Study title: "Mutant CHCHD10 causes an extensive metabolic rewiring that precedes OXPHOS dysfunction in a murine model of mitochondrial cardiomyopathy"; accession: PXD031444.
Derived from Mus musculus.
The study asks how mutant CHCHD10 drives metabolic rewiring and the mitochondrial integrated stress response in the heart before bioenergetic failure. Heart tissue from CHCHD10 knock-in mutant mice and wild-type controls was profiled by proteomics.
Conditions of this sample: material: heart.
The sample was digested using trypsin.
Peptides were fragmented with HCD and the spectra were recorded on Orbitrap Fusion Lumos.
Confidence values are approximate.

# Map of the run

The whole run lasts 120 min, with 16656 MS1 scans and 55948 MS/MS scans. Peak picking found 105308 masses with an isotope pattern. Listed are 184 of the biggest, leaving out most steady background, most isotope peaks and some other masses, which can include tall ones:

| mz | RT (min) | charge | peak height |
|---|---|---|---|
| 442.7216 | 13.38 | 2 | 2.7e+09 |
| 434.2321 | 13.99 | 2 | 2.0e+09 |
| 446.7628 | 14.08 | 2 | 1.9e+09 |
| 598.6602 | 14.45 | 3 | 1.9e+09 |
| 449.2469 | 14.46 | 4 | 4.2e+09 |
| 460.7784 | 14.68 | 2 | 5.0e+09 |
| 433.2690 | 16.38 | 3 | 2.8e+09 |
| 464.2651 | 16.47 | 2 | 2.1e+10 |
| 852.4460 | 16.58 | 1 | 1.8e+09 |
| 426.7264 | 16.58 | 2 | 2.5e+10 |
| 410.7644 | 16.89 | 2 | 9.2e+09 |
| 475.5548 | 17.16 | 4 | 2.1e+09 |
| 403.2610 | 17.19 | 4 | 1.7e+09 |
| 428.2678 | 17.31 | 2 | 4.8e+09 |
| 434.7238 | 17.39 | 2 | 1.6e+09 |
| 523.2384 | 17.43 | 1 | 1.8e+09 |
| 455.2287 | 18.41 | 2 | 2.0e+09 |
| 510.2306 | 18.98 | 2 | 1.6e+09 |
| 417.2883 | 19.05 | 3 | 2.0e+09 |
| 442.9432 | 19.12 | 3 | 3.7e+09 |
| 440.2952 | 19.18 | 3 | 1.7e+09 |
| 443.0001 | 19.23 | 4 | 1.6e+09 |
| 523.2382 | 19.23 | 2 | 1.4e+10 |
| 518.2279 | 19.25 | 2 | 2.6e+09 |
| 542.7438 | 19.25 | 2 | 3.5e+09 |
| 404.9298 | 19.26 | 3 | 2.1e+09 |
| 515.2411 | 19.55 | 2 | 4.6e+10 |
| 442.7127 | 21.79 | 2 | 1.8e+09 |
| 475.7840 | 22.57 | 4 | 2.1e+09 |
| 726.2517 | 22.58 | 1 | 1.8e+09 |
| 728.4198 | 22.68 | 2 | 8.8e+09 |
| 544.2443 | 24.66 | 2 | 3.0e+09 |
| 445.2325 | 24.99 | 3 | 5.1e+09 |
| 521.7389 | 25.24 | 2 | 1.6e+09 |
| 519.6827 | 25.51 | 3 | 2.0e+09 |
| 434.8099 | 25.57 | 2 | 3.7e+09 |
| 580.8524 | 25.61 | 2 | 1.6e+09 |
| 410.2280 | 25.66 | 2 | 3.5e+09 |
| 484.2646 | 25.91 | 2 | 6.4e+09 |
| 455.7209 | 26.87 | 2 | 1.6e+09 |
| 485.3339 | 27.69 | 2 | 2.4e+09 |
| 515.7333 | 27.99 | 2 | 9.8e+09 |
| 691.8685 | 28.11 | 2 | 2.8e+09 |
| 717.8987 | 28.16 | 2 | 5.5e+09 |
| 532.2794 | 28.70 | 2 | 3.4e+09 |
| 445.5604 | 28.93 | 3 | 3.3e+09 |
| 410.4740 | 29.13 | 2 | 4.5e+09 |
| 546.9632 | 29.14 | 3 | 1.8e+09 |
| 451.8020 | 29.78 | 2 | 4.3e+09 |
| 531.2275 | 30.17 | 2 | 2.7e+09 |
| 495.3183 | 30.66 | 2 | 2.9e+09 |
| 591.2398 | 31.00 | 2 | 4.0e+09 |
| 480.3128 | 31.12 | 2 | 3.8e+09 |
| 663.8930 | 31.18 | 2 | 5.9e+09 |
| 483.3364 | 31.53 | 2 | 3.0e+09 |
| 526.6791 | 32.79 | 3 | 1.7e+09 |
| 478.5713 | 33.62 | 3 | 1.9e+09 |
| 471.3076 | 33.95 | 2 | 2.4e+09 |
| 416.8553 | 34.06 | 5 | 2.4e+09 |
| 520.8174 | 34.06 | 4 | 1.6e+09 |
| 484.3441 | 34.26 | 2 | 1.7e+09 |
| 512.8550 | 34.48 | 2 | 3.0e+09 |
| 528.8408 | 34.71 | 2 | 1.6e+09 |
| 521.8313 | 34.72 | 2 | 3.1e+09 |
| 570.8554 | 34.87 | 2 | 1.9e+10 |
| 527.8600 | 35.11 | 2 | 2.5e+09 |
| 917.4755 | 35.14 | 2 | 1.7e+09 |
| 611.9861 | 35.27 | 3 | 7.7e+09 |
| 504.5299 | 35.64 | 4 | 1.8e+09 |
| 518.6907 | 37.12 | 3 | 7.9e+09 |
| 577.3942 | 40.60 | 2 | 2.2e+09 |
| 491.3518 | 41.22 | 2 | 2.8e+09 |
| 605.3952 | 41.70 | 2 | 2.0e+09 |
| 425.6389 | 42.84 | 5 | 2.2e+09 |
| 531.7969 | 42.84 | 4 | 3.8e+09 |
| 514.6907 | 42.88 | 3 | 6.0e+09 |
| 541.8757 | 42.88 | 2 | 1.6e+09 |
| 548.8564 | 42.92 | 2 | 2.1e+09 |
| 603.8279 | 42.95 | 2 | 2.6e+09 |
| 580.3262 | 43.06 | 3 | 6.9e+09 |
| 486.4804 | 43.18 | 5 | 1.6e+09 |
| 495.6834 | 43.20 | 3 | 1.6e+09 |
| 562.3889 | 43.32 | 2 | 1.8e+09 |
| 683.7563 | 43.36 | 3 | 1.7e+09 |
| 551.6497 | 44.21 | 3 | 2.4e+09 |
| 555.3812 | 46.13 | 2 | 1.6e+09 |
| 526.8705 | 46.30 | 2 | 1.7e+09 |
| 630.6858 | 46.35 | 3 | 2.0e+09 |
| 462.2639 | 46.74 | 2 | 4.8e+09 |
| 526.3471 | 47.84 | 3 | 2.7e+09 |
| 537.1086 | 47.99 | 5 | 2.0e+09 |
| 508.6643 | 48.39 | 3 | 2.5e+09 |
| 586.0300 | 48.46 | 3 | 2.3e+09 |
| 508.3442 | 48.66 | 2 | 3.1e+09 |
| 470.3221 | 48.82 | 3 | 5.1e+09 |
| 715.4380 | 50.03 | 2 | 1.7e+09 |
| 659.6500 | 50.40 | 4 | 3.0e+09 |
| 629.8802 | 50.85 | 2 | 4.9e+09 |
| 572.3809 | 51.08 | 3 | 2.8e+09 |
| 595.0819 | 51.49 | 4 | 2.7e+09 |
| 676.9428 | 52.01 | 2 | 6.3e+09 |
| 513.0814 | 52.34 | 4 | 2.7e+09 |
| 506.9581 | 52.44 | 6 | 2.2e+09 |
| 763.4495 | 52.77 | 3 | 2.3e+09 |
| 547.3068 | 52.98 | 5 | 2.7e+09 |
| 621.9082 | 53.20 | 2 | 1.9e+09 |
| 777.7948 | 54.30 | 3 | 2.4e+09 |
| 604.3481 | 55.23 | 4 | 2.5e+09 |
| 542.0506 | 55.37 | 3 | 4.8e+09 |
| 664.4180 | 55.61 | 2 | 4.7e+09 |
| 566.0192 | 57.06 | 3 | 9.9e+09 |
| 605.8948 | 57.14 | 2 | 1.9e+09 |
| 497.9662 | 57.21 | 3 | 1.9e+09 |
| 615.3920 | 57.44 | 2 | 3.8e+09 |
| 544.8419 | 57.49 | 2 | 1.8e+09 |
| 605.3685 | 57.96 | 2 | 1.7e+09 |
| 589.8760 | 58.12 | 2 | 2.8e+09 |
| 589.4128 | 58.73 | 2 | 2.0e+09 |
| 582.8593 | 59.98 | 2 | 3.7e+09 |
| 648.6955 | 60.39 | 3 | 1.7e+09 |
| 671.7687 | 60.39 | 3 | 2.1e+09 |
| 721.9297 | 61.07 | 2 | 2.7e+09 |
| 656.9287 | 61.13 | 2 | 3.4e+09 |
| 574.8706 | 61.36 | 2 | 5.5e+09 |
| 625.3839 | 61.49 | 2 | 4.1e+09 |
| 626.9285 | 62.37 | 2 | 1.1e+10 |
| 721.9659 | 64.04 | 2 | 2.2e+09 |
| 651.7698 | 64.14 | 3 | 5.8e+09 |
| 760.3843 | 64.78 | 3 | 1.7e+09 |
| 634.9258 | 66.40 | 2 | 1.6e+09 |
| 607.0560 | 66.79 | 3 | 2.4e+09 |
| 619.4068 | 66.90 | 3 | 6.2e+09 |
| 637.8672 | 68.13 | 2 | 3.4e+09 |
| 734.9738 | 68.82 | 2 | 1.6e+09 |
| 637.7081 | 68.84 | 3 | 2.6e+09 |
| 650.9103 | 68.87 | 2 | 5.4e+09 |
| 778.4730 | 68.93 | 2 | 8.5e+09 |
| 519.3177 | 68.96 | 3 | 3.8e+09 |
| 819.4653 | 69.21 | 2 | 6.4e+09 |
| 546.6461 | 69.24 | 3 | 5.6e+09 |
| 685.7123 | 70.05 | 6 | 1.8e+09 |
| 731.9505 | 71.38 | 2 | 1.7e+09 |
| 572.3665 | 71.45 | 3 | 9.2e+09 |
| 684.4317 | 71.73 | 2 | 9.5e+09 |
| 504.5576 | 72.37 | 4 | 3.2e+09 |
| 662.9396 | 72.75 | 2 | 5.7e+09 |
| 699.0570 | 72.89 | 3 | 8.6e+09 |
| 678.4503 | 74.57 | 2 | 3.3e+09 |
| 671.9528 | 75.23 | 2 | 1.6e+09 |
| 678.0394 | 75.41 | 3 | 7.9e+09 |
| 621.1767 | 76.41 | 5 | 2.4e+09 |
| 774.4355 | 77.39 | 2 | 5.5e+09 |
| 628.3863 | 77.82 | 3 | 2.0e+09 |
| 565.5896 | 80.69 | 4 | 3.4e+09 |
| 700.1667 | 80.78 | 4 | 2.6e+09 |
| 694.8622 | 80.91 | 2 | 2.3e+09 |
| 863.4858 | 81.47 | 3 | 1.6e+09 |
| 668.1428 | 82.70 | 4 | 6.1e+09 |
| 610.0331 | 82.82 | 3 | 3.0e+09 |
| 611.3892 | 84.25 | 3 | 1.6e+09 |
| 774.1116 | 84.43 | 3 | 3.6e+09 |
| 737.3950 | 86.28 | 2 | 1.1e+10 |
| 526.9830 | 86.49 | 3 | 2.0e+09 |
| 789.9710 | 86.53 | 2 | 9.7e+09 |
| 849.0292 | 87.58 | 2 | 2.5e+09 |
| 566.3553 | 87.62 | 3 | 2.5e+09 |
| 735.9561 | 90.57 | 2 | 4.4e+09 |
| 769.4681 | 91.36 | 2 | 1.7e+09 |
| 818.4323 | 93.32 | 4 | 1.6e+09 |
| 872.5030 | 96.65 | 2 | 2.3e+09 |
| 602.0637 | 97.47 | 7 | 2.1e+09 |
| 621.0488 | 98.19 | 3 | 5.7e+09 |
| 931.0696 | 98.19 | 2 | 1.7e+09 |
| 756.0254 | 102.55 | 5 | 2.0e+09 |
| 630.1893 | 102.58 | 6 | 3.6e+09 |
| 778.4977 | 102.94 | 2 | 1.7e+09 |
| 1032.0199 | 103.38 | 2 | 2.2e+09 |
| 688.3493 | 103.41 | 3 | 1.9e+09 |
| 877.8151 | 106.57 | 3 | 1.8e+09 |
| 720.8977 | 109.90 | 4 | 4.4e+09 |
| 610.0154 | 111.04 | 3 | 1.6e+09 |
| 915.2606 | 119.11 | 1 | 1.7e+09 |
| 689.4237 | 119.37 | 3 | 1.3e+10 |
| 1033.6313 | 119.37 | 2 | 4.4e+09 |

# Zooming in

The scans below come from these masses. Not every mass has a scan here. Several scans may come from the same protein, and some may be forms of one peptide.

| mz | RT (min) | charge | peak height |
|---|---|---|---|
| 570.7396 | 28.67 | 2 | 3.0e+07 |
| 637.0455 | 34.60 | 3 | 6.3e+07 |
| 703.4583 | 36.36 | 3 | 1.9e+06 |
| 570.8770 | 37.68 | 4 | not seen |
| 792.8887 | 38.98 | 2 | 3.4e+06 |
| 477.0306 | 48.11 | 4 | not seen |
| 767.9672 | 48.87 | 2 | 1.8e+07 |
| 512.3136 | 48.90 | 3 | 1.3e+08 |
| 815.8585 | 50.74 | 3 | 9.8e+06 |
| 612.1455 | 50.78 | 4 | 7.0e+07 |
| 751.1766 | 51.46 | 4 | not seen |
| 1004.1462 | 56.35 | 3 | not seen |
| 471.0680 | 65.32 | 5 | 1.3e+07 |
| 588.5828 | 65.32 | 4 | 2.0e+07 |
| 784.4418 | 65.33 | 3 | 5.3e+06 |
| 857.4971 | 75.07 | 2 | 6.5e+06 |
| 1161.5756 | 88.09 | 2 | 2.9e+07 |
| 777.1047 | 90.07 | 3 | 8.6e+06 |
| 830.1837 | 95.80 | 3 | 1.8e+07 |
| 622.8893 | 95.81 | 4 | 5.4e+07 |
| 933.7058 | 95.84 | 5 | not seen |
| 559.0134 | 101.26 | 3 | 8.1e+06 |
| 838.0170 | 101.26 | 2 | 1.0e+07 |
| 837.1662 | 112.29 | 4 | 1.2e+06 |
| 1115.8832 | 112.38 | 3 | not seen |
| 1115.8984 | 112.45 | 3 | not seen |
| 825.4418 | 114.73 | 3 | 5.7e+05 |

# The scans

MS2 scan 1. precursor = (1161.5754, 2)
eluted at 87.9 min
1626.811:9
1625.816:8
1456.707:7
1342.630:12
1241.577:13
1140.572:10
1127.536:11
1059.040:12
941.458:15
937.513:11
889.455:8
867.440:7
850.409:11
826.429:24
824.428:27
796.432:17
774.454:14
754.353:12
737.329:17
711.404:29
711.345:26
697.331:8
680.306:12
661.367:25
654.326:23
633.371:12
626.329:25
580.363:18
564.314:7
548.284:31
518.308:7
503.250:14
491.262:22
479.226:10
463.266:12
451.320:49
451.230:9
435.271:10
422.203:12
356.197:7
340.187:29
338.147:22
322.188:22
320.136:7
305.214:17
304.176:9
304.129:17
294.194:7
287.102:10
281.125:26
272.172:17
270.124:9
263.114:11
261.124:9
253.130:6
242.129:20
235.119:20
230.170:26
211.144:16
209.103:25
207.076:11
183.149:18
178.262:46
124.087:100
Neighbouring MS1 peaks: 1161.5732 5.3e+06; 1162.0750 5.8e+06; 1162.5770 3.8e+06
Plausible peptides: unassigned

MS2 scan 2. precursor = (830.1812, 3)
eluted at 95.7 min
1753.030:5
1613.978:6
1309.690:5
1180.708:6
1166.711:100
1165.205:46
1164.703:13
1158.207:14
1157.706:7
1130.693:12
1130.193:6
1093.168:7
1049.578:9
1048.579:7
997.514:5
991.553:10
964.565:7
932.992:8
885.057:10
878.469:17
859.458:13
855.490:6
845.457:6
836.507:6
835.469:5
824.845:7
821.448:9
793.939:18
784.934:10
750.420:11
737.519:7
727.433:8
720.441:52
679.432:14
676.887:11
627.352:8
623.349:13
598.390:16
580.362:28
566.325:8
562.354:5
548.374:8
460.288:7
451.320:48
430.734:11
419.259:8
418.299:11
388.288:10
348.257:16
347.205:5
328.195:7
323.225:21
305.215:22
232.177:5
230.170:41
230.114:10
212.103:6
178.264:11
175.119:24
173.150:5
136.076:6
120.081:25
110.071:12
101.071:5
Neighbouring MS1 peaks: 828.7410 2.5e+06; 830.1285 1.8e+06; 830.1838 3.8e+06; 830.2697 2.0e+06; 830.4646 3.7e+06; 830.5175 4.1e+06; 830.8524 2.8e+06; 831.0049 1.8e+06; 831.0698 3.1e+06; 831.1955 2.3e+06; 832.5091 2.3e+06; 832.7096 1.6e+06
Plausible peptides:
  [TMTpro]-K[TMTpro]IEEIK[TMTpro]DFLLTAR 99%
From: Large ribosomal subunit protein eL38 (Rpl38, Q9JJI8)
Peak labels: {"175.119": "y1", "347.205": "y3", "460.288": "y4", "720.441": "y6", "835.469": "y7", "737.519": "b1", "885.057": "b7^2", "1157.706": "b12^2", "120.081": "immonium F", "305.215": "intact tag", "1158.207": "b12^2+i"}

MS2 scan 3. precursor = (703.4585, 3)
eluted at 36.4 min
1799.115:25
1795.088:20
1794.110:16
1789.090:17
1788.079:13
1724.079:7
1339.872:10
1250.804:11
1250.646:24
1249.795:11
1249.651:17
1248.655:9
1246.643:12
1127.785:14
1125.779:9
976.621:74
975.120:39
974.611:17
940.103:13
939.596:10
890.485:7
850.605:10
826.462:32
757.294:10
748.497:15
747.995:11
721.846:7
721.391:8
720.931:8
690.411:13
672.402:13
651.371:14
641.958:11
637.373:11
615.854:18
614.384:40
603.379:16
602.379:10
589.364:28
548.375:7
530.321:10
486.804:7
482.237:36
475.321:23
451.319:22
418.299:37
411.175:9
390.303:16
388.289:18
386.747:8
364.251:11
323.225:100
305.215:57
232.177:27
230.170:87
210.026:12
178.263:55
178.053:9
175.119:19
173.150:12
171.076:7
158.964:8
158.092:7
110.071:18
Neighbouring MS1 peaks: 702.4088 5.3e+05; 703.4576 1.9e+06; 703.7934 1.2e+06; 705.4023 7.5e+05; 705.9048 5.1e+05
Plausible peptides:
  [TMTpro]-IK[TMTpro]K[TMTpro]PDYK[TMTpro] 90%
From: Large ribosomal subunit protein uL23m (Mrpl23, O35972)
Peak labels: {"451.319": "y1", "614.384": "y2", "826.462": "y4", "418.299": "b1", "850.605": "b2", "641.958": "b3^2", "747.995": "b5^2", "390.303": "a1", "305.215": "intact tag", "748.497": "b5^2+i"}

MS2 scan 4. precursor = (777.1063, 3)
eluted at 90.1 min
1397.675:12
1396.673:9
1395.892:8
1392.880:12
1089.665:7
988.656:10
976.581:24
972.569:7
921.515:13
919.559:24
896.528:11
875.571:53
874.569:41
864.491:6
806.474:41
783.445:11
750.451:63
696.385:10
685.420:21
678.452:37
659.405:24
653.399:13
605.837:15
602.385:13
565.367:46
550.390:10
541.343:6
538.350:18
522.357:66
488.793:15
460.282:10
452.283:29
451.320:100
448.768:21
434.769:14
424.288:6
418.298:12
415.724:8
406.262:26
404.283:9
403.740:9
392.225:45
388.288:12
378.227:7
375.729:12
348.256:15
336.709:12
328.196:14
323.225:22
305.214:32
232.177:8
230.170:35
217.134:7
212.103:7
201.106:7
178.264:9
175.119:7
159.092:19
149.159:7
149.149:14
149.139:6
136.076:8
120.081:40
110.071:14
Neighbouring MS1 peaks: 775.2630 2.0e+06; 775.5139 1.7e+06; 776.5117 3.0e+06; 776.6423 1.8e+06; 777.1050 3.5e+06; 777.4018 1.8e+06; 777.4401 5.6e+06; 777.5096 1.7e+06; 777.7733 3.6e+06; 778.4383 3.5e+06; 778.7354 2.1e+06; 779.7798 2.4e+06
Plausible peptides:
  [TMTpro]-VHNQIWQFSSLFSK[TMTpro] 99%
From: F-box only protein 40 (Fbxo40, P62932)
Peak labels: {"451.320": "y1", "538.350": "y2", "685.420": "y3", "972.569": "y6", "404.283": "b1", "541.343": "b2", "328.196": "b3^2", "783.445": "b4", "392.225": "b4^2", "896.528": "b5", "448.768": "b5^2", "605.837": "b7^2", "110.071": "immonium H", "120.081": "immonium F", "159.092": "immonium W", "305.214": "intact tag"}

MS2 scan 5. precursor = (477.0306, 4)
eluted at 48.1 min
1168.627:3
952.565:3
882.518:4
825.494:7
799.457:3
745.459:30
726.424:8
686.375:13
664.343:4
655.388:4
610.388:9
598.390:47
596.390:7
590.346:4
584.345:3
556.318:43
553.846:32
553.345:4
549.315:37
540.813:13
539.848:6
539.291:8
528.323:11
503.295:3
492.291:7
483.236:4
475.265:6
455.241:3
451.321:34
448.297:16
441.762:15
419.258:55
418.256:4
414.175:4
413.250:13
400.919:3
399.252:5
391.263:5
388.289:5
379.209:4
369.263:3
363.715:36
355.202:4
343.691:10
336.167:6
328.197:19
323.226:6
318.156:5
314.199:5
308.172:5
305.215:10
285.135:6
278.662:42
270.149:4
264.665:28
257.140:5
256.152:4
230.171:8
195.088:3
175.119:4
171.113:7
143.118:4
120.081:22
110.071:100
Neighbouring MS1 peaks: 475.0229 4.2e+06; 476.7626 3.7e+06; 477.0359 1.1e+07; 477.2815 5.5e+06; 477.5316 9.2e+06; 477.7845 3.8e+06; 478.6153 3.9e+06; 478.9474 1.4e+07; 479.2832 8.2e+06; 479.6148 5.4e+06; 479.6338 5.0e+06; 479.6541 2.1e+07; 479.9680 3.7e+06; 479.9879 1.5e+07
Plausible peptides:
  [TMTpro]-NHVAVPTHFFK[TMTpro] 99%
From: Endonuclease G, mitochondrial (Endog, O08600)
Peak labels: {"451.321": "y1", "598.390": "y2", "745.459": "y3", "882.518": "y4", "441.762": "y4^2", "492.291": "y5^2", "540.813": "y6^2", "590.346": "y7^2", "419.258": "b1", "556.318": "b2", "278.662": "b2^2", "655.388": "b3", "328.197": "b3^2", "726.424": "b4", "363.715": "b4^2", "825.494": "b5", "413.250": "b5^2", "539.291": "b2-17", "270.149": "b2-17^2", "355.202": "b4-17^2", "503.295": "b7-18^2", "391.263": "a1", "528.323": "a2", "143.118": "internal VA-28", "171.113": "internal VA", "257.140": "internal HF-28", "285.135": "internal HF", "308.172": "internal HVA", "318.156": "internal PTH-18", "336.167": "internal PTH", "483.236": "internal PTHF", "110.071": "immonium H", "120.081": "immonium F", "305.215": "intact tag"}

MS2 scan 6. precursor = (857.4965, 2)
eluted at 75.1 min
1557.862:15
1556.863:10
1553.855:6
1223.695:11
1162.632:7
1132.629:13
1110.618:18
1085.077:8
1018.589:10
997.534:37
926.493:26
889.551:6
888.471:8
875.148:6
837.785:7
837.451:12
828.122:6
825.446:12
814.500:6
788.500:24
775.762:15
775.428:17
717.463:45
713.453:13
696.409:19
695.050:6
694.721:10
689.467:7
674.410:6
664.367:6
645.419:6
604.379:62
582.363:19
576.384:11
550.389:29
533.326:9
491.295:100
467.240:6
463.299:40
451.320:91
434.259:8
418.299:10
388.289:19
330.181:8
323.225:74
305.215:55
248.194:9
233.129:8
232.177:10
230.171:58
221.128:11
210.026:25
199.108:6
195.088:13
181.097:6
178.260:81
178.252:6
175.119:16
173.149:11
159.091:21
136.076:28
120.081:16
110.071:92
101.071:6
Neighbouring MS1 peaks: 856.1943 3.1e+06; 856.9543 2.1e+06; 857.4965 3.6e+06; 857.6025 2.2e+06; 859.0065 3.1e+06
Plausible peptides:
  [TMTpro]-WIIATENMK[TMTpro] 99%
From: Large ribosomal subunit protein uL2m (Mrpl2, Q9D773)
Peak labels: {"451.320": "y1", "582.363": "y2", "696.409": "y3", "825.446": "y4", "926.493": "y5", "997.534": "y6", "1110.618": "y7", "1223.695": "y8", "491.295": "b1", "604.379": "b2", "717.463": "b3", "788.500": "b4", "889.551": "b5", "1018.589": "b6", "1132.629": "b7", "463.299": "a1", "576.384": "a2", "689.467": "a3", "159.091": "immonium W", "305.215": "intact tag"}

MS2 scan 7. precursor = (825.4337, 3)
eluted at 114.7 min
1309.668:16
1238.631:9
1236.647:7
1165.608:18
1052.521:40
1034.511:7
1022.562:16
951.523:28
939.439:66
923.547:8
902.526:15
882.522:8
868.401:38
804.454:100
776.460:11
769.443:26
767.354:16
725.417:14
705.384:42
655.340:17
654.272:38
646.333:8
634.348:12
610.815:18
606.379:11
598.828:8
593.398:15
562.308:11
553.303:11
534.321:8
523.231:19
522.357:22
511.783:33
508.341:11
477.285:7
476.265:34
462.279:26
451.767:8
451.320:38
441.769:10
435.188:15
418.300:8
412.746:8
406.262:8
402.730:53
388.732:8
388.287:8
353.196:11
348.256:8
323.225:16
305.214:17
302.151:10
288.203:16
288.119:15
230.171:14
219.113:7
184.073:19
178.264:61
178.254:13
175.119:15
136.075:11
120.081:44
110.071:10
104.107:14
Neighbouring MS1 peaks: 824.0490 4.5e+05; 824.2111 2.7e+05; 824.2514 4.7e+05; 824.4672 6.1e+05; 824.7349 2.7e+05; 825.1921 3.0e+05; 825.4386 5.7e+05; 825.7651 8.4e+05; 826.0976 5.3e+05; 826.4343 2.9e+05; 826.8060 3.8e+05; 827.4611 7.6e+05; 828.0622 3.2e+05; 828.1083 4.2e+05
Plausible peptides:
  [TMTpro]-TQGNVFATDAILATLMSC[Carbamidomethyl]TR 99%
From: Eukaryotic translation initiation factor 3 subunit D (Eif3d, O70194)
Peak labels: {"175.119": "y1", "523.231": "y4", "654.272": "y5", "767.354": "y6", "868.401": "y7", "939.439": "y8", "1052.521": "y9", "1165.608": "y10", "1236.647": "y11", "406.262": "b1", "534.321": "b2", "705.384": "b4", "804.454": "b5", "951.523": "b6", "1022.562": "b7", "1238.631": "b9", "1309.668": "b10", "1034.511": "y9-18", "776.460": "a5", "219.113": "internal FA", "288.119": "internal ATD", "435.188": "internal FATD", "120.081": "immonium F", "305.214": "intact tag"}

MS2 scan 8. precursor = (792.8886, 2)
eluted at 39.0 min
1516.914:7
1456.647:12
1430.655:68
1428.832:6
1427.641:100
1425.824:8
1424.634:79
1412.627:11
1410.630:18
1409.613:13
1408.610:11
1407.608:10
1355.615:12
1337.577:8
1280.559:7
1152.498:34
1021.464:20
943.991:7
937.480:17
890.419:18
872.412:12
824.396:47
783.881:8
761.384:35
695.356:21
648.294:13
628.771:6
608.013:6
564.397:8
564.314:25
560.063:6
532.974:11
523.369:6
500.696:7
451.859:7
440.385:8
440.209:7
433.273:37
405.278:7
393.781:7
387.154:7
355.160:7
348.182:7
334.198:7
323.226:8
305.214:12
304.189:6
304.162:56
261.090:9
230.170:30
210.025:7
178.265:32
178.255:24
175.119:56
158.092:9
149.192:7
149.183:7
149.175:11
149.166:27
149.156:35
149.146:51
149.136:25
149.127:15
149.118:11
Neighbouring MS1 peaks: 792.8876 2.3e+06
Plausible peptides:
  [TMTpro]-QMMELSQEER 99%
From: F-box only protein 40 (Fbxo40, P62932)
Peak labels: {"175.119": "y1", "304.162": "y2", "648.294": "y5", "761.384": "y6", "890.419": "y7", "1021.464": "y8", "1152.498": "y9", "433.273": "b1", "564.314": "b2", "695.356": "b3", "824.396": "b4", "937.480": "b5", "158.092": "y1-17", "872.412": "y7-18", "405.278": "a1", "783.881": "parent-18^2", "387.154": "internal QEE", "305.214": "intact tag"}

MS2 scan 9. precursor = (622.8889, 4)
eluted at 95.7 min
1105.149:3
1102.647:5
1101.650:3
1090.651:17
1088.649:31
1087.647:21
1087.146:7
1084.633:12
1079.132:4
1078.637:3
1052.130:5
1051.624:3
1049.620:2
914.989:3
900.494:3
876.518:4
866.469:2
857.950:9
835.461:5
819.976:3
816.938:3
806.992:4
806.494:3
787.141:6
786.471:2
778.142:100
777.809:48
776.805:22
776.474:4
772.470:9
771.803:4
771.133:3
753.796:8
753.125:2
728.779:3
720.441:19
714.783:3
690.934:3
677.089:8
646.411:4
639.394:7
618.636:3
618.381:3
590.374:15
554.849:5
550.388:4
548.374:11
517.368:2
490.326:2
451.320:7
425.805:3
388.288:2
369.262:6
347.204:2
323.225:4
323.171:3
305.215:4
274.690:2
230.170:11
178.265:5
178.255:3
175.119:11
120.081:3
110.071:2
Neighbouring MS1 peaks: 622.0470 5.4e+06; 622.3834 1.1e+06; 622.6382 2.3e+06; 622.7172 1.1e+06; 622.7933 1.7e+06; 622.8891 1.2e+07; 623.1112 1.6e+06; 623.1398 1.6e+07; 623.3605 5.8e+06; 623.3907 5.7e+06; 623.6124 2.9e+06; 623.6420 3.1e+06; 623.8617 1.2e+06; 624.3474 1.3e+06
Same neutral mass as scan 2, in a different charge state and at about the same time. Shared peaks include that scan's y1, y3, y6 and y7.
Plausible peptides:
  [TMTpro]-K[TMTpro]IEEIK[TMTpro]DFLLTAR 99%
From: Large ribosomal subunit protein eL38 (Rpl38, Q9JJI8)
Peak labels: {"175.119": "y1", "347.204": "y3", "720.441": "y6", "835.461": "y7", "690.934": "y9^2", "819.976": "y11^2", "876.518": "y12^2", "369.262": "b1^2", "425.805": "b2^2", "490.326": "b3^2", "554.849": "b4^2", "590.374": "b7^3", "639.394": "b8^3", "677.089": "b9^3", "714.783": "b10^3", "618.381": "parent-18^4", "618.636": "parent-17^4", "120.081": "immonium F", "305.215": "intact tag"}

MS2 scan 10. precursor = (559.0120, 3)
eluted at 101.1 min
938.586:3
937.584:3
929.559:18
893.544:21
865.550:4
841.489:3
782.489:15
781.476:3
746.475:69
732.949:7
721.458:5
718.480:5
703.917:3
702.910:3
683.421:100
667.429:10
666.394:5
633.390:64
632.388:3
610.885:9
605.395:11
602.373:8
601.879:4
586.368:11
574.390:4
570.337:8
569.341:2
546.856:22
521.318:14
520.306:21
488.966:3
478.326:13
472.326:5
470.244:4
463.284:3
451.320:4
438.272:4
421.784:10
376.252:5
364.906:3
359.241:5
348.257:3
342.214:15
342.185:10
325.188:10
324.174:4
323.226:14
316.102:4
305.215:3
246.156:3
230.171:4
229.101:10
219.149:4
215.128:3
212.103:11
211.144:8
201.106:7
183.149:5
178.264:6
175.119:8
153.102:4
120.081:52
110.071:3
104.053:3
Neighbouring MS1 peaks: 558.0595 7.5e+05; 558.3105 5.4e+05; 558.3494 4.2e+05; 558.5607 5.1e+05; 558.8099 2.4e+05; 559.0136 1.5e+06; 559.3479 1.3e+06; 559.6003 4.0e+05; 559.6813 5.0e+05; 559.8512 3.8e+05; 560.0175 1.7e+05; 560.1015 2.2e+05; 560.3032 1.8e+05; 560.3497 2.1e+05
Plausible peptides:
  [TMTpro]-ASGLLFVPNILAR 99%
From: Endonuclease G, mitochondrial (Endog, O08600)
Peak labels: {"175.119": "y1", "246.156": "y2", "359.241": "y3", "472.326": "y4", "586.368": "y5", "683.421": "y6", "342.214": "y6^2", "782.489": "y7", "929.559": "y8", "376.252": "b1", "463.284": "b2", "520.306": "b3", "633.390": "b4", "746.475": "b5", "893.544": "b6", "569.341": "y5-17", "666.394": "y6-17", "348.257": "a1", "605.395": "a4", "718.480": "a5", "865.550": "a6", "212.103": "internal PN", "325.188": "internal PNI", "438.272": "internal PNIL", "120.081": "immonium F", "305.215": "intact tag"}

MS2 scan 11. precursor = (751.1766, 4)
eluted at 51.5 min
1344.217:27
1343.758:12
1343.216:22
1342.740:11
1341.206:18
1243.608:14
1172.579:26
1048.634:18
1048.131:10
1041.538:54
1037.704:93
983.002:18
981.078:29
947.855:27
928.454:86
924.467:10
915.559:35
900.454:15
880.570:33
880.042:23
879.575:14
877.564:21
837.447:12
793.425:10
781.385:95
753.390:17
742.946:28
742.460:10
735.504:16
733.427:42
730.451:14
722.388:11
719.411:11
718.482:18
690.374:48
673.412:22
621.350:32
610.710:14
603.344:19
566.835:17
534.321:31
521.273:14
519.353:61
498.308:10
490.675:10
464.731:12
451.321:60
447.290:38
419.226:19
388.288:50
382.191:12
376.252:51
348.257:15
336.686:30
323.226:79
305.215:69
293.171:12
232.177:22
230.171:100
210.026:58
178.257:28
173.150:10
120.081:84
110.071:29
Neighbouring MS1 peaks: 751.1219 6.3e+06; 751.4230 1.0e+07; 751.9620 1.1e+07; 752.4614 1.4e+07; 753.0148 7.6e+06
Plausible peptides:
  [TMTpro]-AASSC[Carbamidomethyl]FLMAC[Carbamidomethyl]EK[TMTpro]PGK[TMTpro]K[TMTpro] 99%
From: Cytochrome c oxidase assembly factor 7 (Coa7, Q921H9)
Peak labels: {"451.321": "y1", "1037.704": "y4", "519.353": "y4^2", "735.504": "y5^2", "490.675": "y5^3", "880.042": "y7^2", "915.559": "y8^2", "610.710": "y8^3", "981.078": "y9^2", "376.252": "b1", "447.290": "b2", "534.321": "b3", "621.350": "b4", "781.385": "b5", "928.454": "b6", "1041.538": "b7", "1172.579": "b8", "1243.608": "b9", "983.002": "b12^2", "603.344": "b4-18", "348.257": "a1", "753.390": "a5", "900.454": "a6", "722.388": "internal C[Carbamidomethyl]EK[TMTpro]", "793.425": "internal AC[Carbamidomethyl]EK[TMTpro]", "120.081": "immonium F", "305.215": "intact tag"}

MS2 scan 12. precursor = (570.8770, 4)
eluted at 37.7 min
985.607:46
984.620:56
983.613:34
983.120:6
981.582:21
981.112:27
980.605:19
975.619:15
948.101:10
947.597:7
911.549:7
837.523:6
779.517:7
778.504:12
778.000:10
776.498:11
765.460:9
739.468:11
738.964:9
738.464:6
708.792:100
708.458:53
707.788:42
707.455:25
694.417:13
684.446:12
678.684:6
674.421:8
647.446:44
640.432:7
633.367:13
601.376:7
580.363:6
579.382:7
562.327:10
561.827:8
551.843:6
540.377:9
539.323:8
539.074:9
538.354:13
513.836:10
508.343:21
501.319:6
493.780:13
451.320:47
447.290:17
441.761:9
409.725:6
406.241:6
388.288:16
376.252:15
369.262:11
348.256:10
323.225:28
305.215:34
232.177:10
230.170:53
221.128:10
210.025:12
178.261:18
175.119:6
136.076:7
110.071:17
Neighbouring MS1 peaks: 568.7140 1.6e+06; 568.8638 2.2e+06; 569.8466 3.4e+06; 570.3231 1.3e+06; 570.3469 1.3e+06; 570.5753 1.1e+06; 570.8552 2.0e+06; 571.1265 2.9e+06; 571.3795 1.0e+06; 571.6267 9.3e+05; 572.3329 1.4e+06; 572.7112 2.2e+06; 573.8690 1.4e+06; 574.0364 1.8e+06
Plausible peptides:
  [TMTpro]-TK[TMTpro]YTVK[TMTpro]PVK[TMTpro] 98%
From: Large ribosomal subunit protein uL2m (Mrpl2, Q9D773)
Peak labels: {"451.320": "y1", "647.446": "y3", "540.377": "y4^2", "640.432": "y6^2", "501.319": "b3^2", "551.843": "b4^2", "601.376": "b5^2", "983.613": "b3-18", "984.620": "b3-17", "136.076": "immonium Y", "305.215": "intact tag"}

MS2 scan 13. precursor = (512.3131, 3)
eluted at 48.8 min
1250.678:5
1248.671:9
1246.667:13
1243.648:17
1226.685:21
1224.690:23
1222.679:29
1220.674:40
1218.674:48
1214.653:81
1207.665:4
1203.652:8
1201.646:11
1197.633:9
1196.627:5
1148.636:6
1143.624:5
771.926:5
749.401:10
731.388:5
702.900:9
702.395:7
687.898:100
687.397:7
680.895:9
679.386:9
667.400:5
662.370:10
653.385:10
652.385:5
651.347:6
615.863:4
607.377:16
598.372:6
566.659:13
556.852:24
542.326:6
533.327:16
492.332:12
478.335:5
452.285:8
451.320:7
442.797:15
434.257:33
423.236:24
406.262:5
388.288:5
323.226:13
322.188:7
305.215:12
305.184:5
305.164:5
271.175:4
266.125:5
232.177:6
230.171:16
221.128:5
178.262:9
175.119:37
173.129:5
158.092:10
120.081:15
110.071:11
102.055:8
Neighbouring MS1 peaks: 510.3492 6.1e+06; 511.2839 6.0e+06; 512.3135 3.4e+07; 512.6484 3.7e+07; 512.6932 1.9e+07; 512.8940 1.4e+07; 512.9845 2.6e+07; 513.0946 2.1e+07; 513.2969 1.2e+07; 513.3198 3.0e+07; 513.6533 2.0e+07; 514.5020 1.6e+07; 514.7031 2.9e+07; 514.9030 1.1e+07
Plausible peptides:
  [TMTpro]-FK[TMTpro]VETFR 99%
From: Phosphatidylethanolamine-binding protein 1 (Pebp1, P70296)
Peak labels: {"175.119": "y1", "322.188": "y2", "423.236": "y3", "651.347": "y5", "542.326": "y6^2", "452.285": "b1", "442.797": "b2^2", "492.332": "b3^2", "556.852": "b4^2", "607.377": "b5^2", "158.092": "y1-17", "305.164": "y2-17", "533.327": "y6-18^2", "598.372": "b5-18^2", "102.055": "immonium E", "120.081": "immonium F", "305.215": "intact tag"}

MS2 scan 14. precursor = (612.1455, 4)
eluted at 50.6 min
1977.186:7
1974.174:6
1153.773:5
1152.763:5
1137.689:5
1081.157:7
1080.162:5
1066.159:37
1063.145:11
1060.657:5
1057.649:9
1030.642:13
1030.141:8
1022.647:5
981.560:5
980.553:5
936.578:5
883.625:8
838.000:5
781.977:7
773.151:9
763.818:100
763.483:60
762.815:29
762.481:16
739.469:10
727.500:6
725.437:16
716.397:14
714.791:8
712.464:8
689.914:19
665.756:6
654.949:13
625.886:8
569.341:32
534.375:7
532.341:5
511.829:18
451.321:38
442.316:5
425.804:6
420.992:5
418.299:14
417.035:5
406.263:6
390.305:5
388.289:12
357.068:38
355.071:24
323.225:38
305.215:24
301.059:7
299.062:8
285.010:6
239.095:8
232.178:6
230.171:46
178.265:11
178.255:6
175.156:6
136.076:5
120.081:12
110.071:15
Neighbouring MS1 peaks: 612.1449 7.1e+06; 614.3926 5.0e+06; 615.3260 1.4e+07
Plausible peptides:
  [TMTpro]-LK[TMTpro]GDDLQAIK[TMTpro]K[TMTpro] 99%
From: Heterogeneous nuclear ribonucleoproteins C1/C2 (Hnrnpc, Q9Z204)
Peak labels: {"451.321": "y1", "883.625": "y2", "442.316": "y2^2", "534.375": "y4^2", "654.949": "y6^2", "712.464": "y7^2", "418.299": "b1", "425.804": "b2^2", "1022.647": "b4", "511.829": "b4^2", "1137.689": "b5", "569.341": "b5^2", "625.886": "b6^2", "689.914": "b7^2", "725.437": "b8^2", "781.977": "b9^2", "665.756": "b10^3", "390.305": "a1", "305.215": "intact tag"}

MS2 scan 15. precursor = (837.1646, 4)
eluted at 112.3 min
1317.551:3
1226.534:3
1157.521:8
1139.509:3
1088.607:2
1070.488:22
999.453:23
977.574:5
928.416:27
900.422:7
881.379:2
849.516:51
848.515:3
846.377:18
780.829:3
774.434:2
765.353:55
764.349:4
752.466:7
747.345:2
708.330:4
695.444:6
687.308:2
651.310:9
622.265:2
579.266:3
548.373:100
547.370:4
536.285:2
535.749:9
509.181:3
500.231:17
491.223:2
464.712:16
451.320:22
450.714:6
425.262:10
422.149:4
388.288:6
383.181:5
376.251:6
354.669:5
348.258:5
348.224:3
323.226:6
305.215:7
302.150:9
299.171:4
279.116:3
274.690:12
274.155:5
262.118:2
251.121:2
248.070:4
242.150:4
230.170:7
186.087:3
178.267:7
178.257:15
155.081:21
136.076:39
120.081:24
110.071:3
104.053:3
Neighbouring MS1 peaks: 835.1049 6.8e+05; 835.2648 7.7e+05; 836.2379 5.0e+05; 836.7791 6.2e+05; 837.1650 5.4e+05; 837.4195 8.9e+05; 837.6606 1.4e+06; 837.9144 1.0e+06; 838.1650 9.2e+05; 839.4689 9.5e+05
Plausible peptides:
  [TMTpro]-AC[Carbamidomethyl]DGGYAASC[Carbamidomethyl]FNLSAMFLQGAPGFPK[TMTpro] 99%
From: Cytochrome c oxidase assembly factor 7 (Coa7, Q921H9)
Peak labels: {"451.320": "y1", "548.373": "y2", "274.690": "y2^2", "695.444": "y3", "348.224": "y3^2", "752.466": "y4", "849.516": "y5", "425.262": "y5^2", "977.574": "y7", "376.251": "b1", "536.285": "b2", "651.310": "b3", "708.330": "b4", "765.353": "b5", "928.416": "b6", "999.453": "b7", "1070.488": "b8", "1157.521": "b9", "1317.551": "b10", "1088.607": "y8-17", "747.345": "b5-18", "1139.509": "b9-18", "348.258": "a1", "900.422": "a6", "155.081": "internal PG", "186.087": "internal QG", "242.150": "internal LQ", "248.070": "internal SC[Carbamidomethyl]", "251.121": "internal MF-28", "262.118": "internal FN", "279.116": "internal MF", "299.171": "internal LQG", "302.150": "internal PGF", "422.149": "internal C[Carbamidomethyl]FN", "509.181": "internal SC[Carbamidomethyl]FN", "104.053": "immonium M", "120.081": "immonium F", "136.076": "immonium Y", "305.215": "intact tag"}

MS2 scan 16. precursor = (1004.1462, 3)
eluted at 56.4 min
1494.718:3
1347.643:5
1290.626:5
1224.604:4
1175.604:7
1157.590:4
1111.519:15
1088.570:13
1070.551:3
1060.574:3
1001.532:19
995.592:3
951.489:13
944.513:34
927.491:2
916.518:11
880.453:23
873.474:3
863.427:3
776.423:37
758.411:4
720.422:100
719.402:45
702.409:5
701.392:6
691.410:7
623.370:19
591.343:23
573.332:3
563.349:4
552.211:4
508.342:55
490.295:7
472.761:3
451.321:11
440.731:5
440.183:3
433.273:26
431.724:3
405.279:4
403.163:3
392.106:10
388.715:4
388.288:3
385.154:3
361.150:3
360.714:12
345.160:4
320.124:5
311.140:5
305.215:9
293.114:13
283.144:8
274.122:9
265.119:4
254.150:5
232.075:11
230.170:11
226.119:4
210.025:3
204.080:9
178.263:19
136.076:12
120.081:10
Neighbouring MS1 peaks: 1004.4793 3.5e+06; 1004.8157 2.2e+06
Plausible peptides:
  [TMTpro]-QGTQGPAGSSN[Deamidated]GFYEIC[Carbamidomethyl]AC[Carbamidomethyl]PDGK[TMTpro] 90%
From: Gamma-sarcoglycan (Sgcg, P82348)
Peak labels: {"451.321": "y1", "508.342": "y2", "623.370": "y3", "720.422": "y4", "360.714": "y4^2", "880.453": "y5", "440.731": "y5^2", "951.489": "y6", "1111.519": "y7", "1224.604": "y8", "433.273": "b1", "490.295": "b2", "591.343": "b3", "719.402": "b4", "776.423": "b5", "873.474": "b6", "944.513": "b7", "1001.532": "b8", "1088.570": "b9", "1175.604": "b10", "1290.626": "b11", "1347.643": "b12", "1494.718": "b13", "702.409": "y4-18", "863.427": "y5-17", "431.724": "y5-18^2", "573.332": "b3-18", "701.392": "b4-18", "758.411": "b5-18", "927.491": "b7-17", "1070.551": "b9-18", "1157.590": "b10-18", "405.279": "a1", "563.349": "a3", "691.410": "a4", "916.518": "a7", "1060.574": "a9", "204.080": "internal C[Carbamidomethyl]A-28", "226.119": "internal GPA", "232.075": "internal C[Carbamidomethyl]A", "265.119": "internal YE-28", "274.122": "internal IC[Carbamidomethyl]", "283.144": "internal FY-28", "293.114": "internal YE", "311.140": "internal FY", "320.124": "internal N[Deamidated]GF", "345.160": "internal IC[Carbamidomethyl]A", "385.154": "internal EIC[Carbamidomethyl]-18", "392.106": "internal C[Carbamidomethyl]AC[Carbamidomethyl]", "403.163": "internal EIC[Carbamidomethyl]", "440.183": "internal FYE", "120.081": "immonium F", "136.076": "immonium Y", "305.215": "intact tag"}

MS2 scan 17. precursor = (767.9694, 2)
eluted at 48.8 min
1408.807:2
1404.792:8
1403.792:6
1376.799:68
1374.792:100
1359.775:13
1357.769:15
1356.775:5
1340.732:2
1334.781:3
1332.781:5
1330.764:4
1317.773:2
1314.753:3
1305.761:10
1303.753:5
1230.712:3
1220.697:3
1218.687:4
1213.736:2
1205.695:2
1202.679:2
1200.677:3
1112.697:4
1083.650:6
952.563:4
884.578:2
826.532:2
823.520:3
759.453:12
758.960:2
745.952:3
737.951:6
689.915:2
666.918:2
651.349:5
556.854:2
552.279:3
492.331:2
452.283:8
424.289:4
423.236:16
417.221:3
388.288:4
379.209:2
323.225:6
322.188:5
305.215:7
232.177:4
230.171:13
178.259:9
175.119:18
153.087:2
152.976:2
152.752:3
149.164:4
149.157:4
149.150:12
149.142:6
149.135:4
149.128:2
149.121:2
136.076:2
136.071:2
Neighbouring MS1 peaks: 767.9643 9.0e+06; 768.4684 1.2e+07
The same neutral mass as scan 13, at another charge and at about the same time. The peaks in common include scan 13's b1, b4^2, y1, y2, y3 and y5.
Plausible peptides:
  [TMTpro]-FK[TMTpro]VETFR 99%
From: Phosphatidylethanolamine-binding protein 1 (Pebp1, P70296)
Peak labels: {"175.119": "y1", "322.188": "y2", "423.236": "y3", "552.279": "y4", "651.349": "y5", "1083.650": "y6", "452.283": "b1", "884.578": "b2", "1112.697": "b4", "556.854": "b4^2", "1213.736": "b5", "424.289": "a1", "758.960": "parent-18^2", "759.453": "parent-17^2", "305.215": "intact tag"}

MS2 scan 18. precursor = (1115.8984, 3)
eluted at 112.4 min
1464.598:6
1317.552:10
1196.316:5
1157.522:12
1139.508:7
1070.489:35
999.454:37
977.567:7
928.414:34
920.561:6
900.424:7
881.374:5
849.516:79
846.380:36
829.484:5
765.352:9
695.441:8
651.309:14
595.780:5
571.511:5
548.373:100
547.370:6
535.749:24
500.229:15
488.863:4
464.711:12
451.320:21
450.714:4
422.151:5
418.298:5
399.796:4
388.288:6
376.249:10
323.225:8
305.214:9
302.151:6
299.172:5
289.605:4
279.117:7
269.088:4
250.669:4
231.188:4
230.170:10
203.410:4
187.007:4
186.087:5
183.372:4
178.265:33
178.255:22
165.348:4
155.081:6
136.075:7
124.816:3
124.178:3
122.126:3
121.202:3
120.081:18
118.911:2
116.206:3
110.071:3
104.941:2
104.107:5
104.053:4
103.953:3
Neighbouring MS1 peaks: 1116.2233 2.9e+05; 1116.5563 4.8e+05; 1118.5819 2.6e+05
The same neutral mass as scan 15, at another charge and at about the same time. Recurring here: scan 15's b8, b9, b10, y1, y2, y3, y5 and y7.
Plausible peptides:
  [TMTpro]-AC[Carbamidomethyl]DGGYAASC[Carbamidomethyl]FNLSAMFLQGAPGFPK[TMTpro] 90%
From: Cytochrome c oxidase assembly factor 7 (Coa7, Q921H9)
Peak labels: {"451.320": "y1", "548.373": "y2", "695.441": "y3", "849.516": "y5", "920.561": "y6", "977.567": "y7", "376.249": "b1", "651.309": "b3", "765.352": "b5", "928.414": "b6", "999.454": "b7", "1070.489": "b8", "1157.522": "b9", "1317.552": "b10", "1139.508": "b9-18", "900.424": "a6", "155.081": "internal PG", "186.087": "internal QG", "279.117": "internal MF", "299.172": "internal LQG", "302.151": "internal PGF", "422.151": "internal C[Carbamidomethyl]FN", "104.053": "immonium M", "120.081": "immonium F", "136.075": "immonium Y", "305.214": "intact tag"}

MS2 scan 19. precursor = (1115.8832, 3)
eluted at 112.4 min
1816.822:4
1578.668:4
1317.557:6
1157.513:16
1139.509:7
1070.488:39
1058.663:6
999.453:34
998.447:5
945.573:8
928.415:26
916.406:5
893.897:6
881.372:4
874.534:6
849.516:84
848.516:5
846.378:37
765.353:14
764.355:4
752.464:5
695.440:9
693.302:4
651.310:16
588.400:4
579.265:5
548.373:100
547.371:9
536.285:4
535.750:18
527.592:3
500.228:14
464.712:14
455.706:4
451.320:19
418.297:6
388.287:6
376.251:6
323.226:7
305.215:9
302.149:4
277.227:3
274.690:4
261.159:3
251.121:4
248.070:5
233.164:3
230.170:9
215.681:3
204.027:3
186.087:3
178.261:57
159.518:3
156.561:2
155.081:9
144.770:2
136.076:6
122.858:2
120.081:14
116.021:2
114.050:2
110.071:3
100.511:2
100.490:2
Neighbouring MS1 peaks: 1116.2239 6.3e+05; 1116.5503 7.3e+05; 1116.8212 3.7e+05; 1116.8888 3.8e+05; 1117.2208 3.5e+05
Same neutral mass as scan 15, at another charge and at about the same time. The peaks in common include that scan's b9, b10, y1, y2, y2^2, y3, y4 and y5.
Plausible peptides:
  [TMTpro]-AC[Carbamidomethyl]DGGYAASC[Carbamidomethyl]FNLSAMFLQGAPGFPK[TMTpro] 99%
From: Cytochrome c oxidase assembly factor 7 (Coa7, Q921H9)
Peak labels: {"451.320": "y1", "548.373": "y2", "274.690": "y2^2", "695.440": "y3", "752.464": "y4", "849.516": "y5", "376.251": "b1", "536.285": "b2", "651.310": "b3", "765.353": "b5", "928.415": "b6", "999.453": "b7", "1070.488": "b8", "1157.513": "b9", "1317.557": "b10", "1578.668": "b12", "1139.509": "b9-18", "155.081": "internal PG", "186.087": "internal QG", "233.164": "internal FL-28", "248.070": "internal SC[Carbamidomethyl]", "261.159": "internal FL", "302.149": "internal PGF", "120.081": "immonium F", "136.076": "immonium Y", "305.215": "intact tag"}

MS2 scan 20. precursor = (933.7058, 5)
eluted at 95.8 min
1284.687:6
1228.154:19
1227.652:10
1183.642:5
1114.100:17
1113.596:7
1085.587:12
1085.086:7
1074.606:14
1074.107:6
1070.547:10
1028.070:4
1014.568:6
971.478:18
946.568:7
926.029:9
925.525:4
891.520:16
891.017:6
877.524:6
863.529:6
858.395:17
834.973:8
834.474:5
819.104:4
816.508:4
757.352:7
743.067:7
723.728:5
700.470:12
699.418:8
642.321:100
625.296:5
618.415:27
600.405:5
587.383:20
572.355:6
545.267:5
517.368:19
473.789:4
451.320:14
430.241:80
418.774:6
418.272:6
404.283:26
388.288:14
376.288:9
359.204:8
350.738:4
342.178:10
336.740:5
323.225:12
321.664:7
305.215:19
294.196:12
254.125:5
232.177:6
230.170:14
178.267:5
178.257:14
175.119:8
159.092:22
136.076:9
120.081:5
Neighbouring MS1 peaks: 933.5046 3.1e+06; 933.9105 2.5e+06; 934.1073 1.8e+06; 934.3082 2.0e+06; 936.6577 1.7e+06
Plausible peptides:
  [TMTpro]-VLTPTQVM[Oxidation]NRPSSISWDGLDPGK[TMTpro]LYTLVLTDPDAPSR 90%
From: Phosphatidylethanolamine-binding protein 1 (Pebp1, P70296)
Peak labels: {"175.119": "y1", "359.204": "y3", "430.241": "y4", "545.267": "y5", "642.321": "y6", "321.664": "y6^2", "757.352": "y7", "858.395": "y8", "971.478": "y9", "1070.547": "y10", "1183.642": "y11", "1284.687": "y12", "1074.107": "y17^2", "404.283": "b1", "517.368": "b2", "618.415": "b3", "816.508": "b5", "342.178": "y3-17", "625.296": "y6-17", "600.405": "b3-18", "376.288": "a1", "587.383": "internal PGK[TMTpro]", "700.470": "internal PGK[TMTpro]L", "863.529": "internal PGK[TMTpro]LY", "136.076": "immonium Y", "159.092": "immonium W", "305.215": "intact tag", "1074.606": "y17^2+i"}

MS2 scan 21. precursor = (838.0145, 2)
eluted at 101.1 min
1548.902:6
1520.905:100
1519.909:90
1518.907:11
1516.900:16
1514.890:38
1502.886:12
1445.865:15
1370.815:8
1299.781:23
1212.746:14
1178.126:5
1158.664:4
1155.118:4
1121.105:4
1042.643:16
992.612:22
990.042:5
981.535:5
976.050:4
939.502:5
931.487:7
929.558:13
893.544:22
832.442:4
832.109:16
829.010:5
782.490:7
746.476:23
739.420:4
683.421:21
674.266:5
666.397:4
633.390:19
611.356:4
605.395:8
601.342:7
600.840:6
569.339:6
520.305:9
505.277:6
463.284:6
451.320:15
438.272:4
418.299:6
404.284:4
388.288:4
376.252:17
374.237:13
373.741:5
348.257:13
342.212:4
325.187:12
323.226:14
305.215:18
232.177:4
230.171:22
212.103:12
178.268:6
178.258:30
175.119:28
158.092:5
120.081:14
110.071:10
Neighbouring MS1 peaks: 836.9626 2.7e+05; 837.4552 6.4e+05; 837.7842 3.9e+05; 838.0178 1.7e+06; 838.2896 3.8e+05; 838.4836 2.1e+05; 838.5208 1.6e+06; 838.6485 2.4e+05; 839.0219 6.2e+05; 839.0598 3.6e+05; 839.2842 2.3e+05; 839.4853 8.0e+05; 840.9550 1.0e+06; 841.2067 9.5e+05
Same neutral mass as scan 10, at another charge and at about the same time. Shared peaks include that scan's b4, b5, b6, y1, y6, y6^2, y7 and y8.
Plausible peptides:
  [TMTpro]-ASGLLFVPNILAR 99%
From: Endonuclease G, mitochondrial (Endog, O08600)
Peak labels: {"175.119": "y1", "683.421": "y6", "342.212": "y6^2", "782.490": "y7", "929.558": "y8", "1042.643": "y9", "1212.746": "y11", "1299.781": "y12", "376.252": "b1", "463.284": "b2", "520.305": "b3", "633.390": "b4", "746.476": "b5", "893.544": "b6", "992.612": "b7", "158.092": "y1-17", "569.339": "y5-17", "666.397": "y6-17", "348.257": "a1", "605.395": "a4", "829.010": "parent-18^2", "325.187": "internal PNI", "438.272": "internal PNIL", "120.081": "immonium F", "305.215": "intact tag"}

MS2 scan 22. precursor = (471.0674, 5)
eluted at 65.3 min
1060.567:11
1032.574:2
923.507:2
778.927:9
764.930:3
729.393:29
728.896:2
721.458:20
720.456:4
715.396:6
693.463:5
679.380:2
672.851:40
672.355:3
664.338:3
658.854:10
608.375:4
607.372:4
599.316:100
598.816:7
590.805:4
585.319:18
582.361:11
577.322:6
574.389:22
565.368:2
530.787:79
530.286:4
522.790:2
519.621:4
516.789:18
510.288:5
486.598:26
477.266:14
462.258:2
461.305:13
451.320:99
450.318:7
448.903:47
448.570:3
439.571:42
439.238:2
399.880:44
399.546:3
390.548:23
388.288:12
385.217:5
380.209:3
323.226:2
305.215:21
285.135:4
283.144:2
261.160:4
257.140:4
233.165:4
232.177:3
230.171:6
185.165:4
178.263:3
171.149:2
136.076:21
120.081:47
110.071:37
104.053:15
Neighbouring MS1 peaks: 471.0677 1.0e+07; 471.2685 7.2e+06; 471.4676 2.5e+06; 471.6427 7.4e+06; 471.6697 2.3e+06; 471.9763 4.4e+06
Plausible peptides:
  [TMTpro]-FREWHHFLVVNMK[TMTpro] 99%
From: Phosphatidylethanolamine-binding protein 1 (Pebp1, P70296)
Peak labels: {"451.320": "y1", "582.361": "y2", "923.507": "b4", "462.258": "b4^2", "1060.567": "b5", "530.787": "b5^2", "599.316": "b6^2", "399.880": "b6^3", "672.851": "b7^2", "448.903": "b7^3", "729.393": "b8^2", "486.598": "b8^3", "778.927": "b9^2", "519.621": "b9^3", "679.380": "y3-17", "590.805": "b6-17^2", "664.338": "b7-17^2", "1032.574": "a5", "233.165": "internal FL-28", "257.140": "internal HF-28", "261.160": "internal FL", "285.135": "internal HF", "104.053": "immonium M", "110.071": "immonium H", "120.081": "immonium F", "305.215": "intact tag"}

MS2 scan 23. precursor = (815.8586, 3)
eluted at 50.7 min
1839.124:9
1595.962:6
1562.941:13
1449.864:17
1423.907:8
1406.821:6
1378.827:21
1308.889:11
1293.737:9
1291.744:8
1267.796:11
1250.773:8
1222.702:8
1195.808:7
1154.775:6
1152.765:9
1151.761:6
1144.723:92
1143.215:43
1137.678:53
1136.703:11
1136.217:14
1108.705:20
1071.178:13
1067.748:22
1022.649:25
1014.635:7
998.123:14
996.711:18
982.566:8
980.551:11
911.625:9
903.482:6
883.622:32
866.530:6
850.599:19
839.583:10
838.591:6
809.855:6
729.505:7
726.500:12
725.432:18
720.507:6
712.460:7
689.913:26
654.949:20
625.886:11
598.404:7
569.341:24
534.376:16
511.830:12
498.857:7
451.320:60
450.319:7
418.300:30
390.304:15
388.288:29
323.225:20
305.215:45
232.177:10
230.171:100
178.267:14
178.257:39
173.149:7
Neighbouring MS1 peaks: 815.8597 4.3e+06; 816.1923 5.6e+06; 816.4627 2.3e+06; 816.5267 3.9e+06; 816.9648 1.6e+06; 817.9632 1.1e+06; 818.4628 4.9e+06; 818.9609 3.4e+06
The same neutral mass as scan 14, in a different charge state and at about the same time. The peaks in common include that scan's b6^2, b7^2, b8^2, y1, y2, y4^2, y6^2 and y7^2.
Plausible peptides:
  [TMTpro]-LK[TMTpro]GDDLQAIK[TMTpro]K[TMTpro] 99%
From: Heterogeneous nuclear ribonucleoproteins C1/C2 (Hnrnpc, Q9Z204)
Peak labels: {"451.320": "y1", "883.622": "y2", "996.711": "y3", "498.857": "y3^2", "1067.748": "y4", "534.376": "y4^2", "1195.808": "y5", "598.404": "y5^2", "1308.889": "y6", "654.949": "y6^2", "1423.907": "y7", "712.460": "y7^2", "1595.962": "y9", "1014.635": "y10^2", "418.300": "b1", "850.599": "b2", "1022.649": "b4", "511.830": "b4^2", "1137.678": "b5", "569.341": "b5^2", "1250.773": "b6", "625.886": "b6^2", "1378.827": "b7", "689.913": "b7^2", "1449.864": "b8", "725.432": "b8^2", "1562.941": "b9", "998.123": "b10^2", "390.304": "a1", "809.855": "parent-18^3", "305.215": "intact tag"}

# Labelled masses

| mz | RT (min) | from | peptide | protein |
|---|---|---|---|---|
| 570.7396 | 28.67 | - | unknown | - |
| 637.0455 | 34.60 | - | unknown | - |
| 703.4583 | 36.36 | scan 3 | [TMTpro]-IK[TMTpro]K[TMTpro]PDYK[TMTpro] | Mrpl23 |
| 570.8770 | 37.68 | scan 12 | [TMTpro]-TK[TMTpro]YTVK[TMTpro]PVK[TMTpro] | Mrpl2 |
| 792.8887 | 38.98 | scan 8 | [TMTpro]-QMMELSQEER | Fbxo40 |
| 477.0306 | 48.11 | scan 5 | [TMTpro]-NHVAVPTHFFK[TMTpro] | Endog |
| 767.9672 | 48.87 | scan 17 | [TMTpro]-FK[TMTpro]VETFR | Pebp1 |
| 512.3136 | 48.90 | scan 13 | [TMTpro]-FK[TMTpro]VETFR | Pebp1 |
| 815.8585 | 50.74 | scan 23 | [TMTpro]-LK[TMTpro]GDDLQAIK[TMTpro]K[TMTpro] | Hnrnpc |
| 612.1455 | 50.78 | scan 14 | [TMTpro]-LK[TMTpro]GDDLQAIK[TMTpro]K[TMTpro] | Hnrnpc |
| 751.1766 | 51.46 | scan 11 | [TMTpro]-AASSC[Carbamidomethyl]FLMAC[Carbamidomethyl]EK[TMTpro]PGK[TMTpro]K[TMTpro] | Coa7 |
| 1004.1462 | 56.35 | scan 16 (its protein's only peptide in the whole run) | [TMTpro]-QGTQGPAGSSN[Deamidated]GFYEIC[Carbamidomethyl]AC[Carbamidomethyl]PDGK[TMTpro] | Sgcg (rests on one peptide) |
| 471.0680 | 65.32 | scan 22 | [TMTpro]-FREWHHFLVVNMK[TMTpro] | Pebp1 |
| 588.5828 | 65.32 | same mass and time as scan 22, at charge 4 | [TMTpro]-FREWHHFLVVNMK[TMTpro] | Pebp1 |
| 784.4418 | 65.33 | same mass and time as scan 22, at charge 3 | [TMTpro]-FREWHHFLVVNMK[TMTpro] | Pebp1 |
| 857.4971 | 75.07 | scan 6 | [TMTpro]-WIIATENMK[TMTpro] | Mrpl2 |
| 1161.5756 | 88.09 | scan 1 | unknown | - |
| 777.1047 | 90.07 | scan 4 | [TMTpro]-VHNQIWQFSSLFSK[TMTpro] | Fbxo40 |
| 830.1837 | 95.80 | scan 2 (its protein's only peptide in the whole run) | [TMTpro]-K[TMTpro]IEEIK[TMTpro]DFLLTAR | Rpl38 (rests on one peptide) |
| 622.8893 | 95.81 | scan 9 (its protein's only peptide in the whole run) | [TMTpro]-K[TMTpro]IEEIK[TMTpro]DFLLTAR | Rpl38 (rests on one peptide) |
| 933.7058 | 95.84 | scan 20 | [TMTpro]-VLTPTQVM[Oxidation]NRPSSISWDGLDPGK[TMTpro]LYTLVLTDPDAPSR | Pebp1 |
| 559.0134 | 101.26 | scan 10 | [TMTpro]-ASGLLFVPNILAR | Endog |
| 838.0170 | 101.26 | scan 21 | [TMTpro]-ASGLLFVPNILAR | Endog |
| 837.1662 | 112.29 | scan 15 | [TMTpro]-AC[Carbamidomethyl]DGGYAASC[Carbamidomethyl]FNLSAMFLQGAPGFPK[TMTpro] | Coa7 |
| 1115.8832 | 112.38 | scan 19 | [TMTpro]-AC[Carbamidomethyl]DGGYAASC[Carbamidomethyl]FNLSAMFLQGAPGFPK[TMTpro] | Coa7 |
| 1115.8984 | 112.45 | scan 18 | [TMTpro]-AC[Carbamidomethyl]DGGYAASC[Carbamidomethyl]FNLSAMFLQGAPGFPK[TMTpro] | Coa7 |
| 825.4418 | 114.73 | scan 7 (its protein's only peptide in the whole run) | [TMTpro]-TQGNVFATDAILATLMSC[Carbamidomethyl]TR | Eif3d (rests on one peptide) |

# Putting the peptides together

- Scans 4 and 8: 2 peptides of F-box only protein 40 (Fbxo40, P62932). These scans cover residues 192-201 and 637-650 of its 710 residues.
- Scans 5, 10 and 21: 2 peptides of Endonuclease G, mitochondrial (Endog, O08600). These scans cover residues 218-228 and 270-282 of its 294 residues.
- Scans 6 and 12: 2 peptides of Large ribosomal subunit protein uL2m (Mrpl2, Q9D773). These scans cover residues 70-78 and 151-159 of its 306 residues.
- Scans 11, 15, 18 and 19: 2 peptides of Cytochrome c oxidase assembly factor 7 (Coa7, Q921H9). These scans cover residues 91-106 and 141-166 of its 231 residues.
- Scans 13, 17, 20 and 22: 3 peptides of Phosphatidylethanolamine-binding protein 1 (Pebp1, P70296). These scans cover residues 40-76, 81-93 and 149-155 of its 187 residues.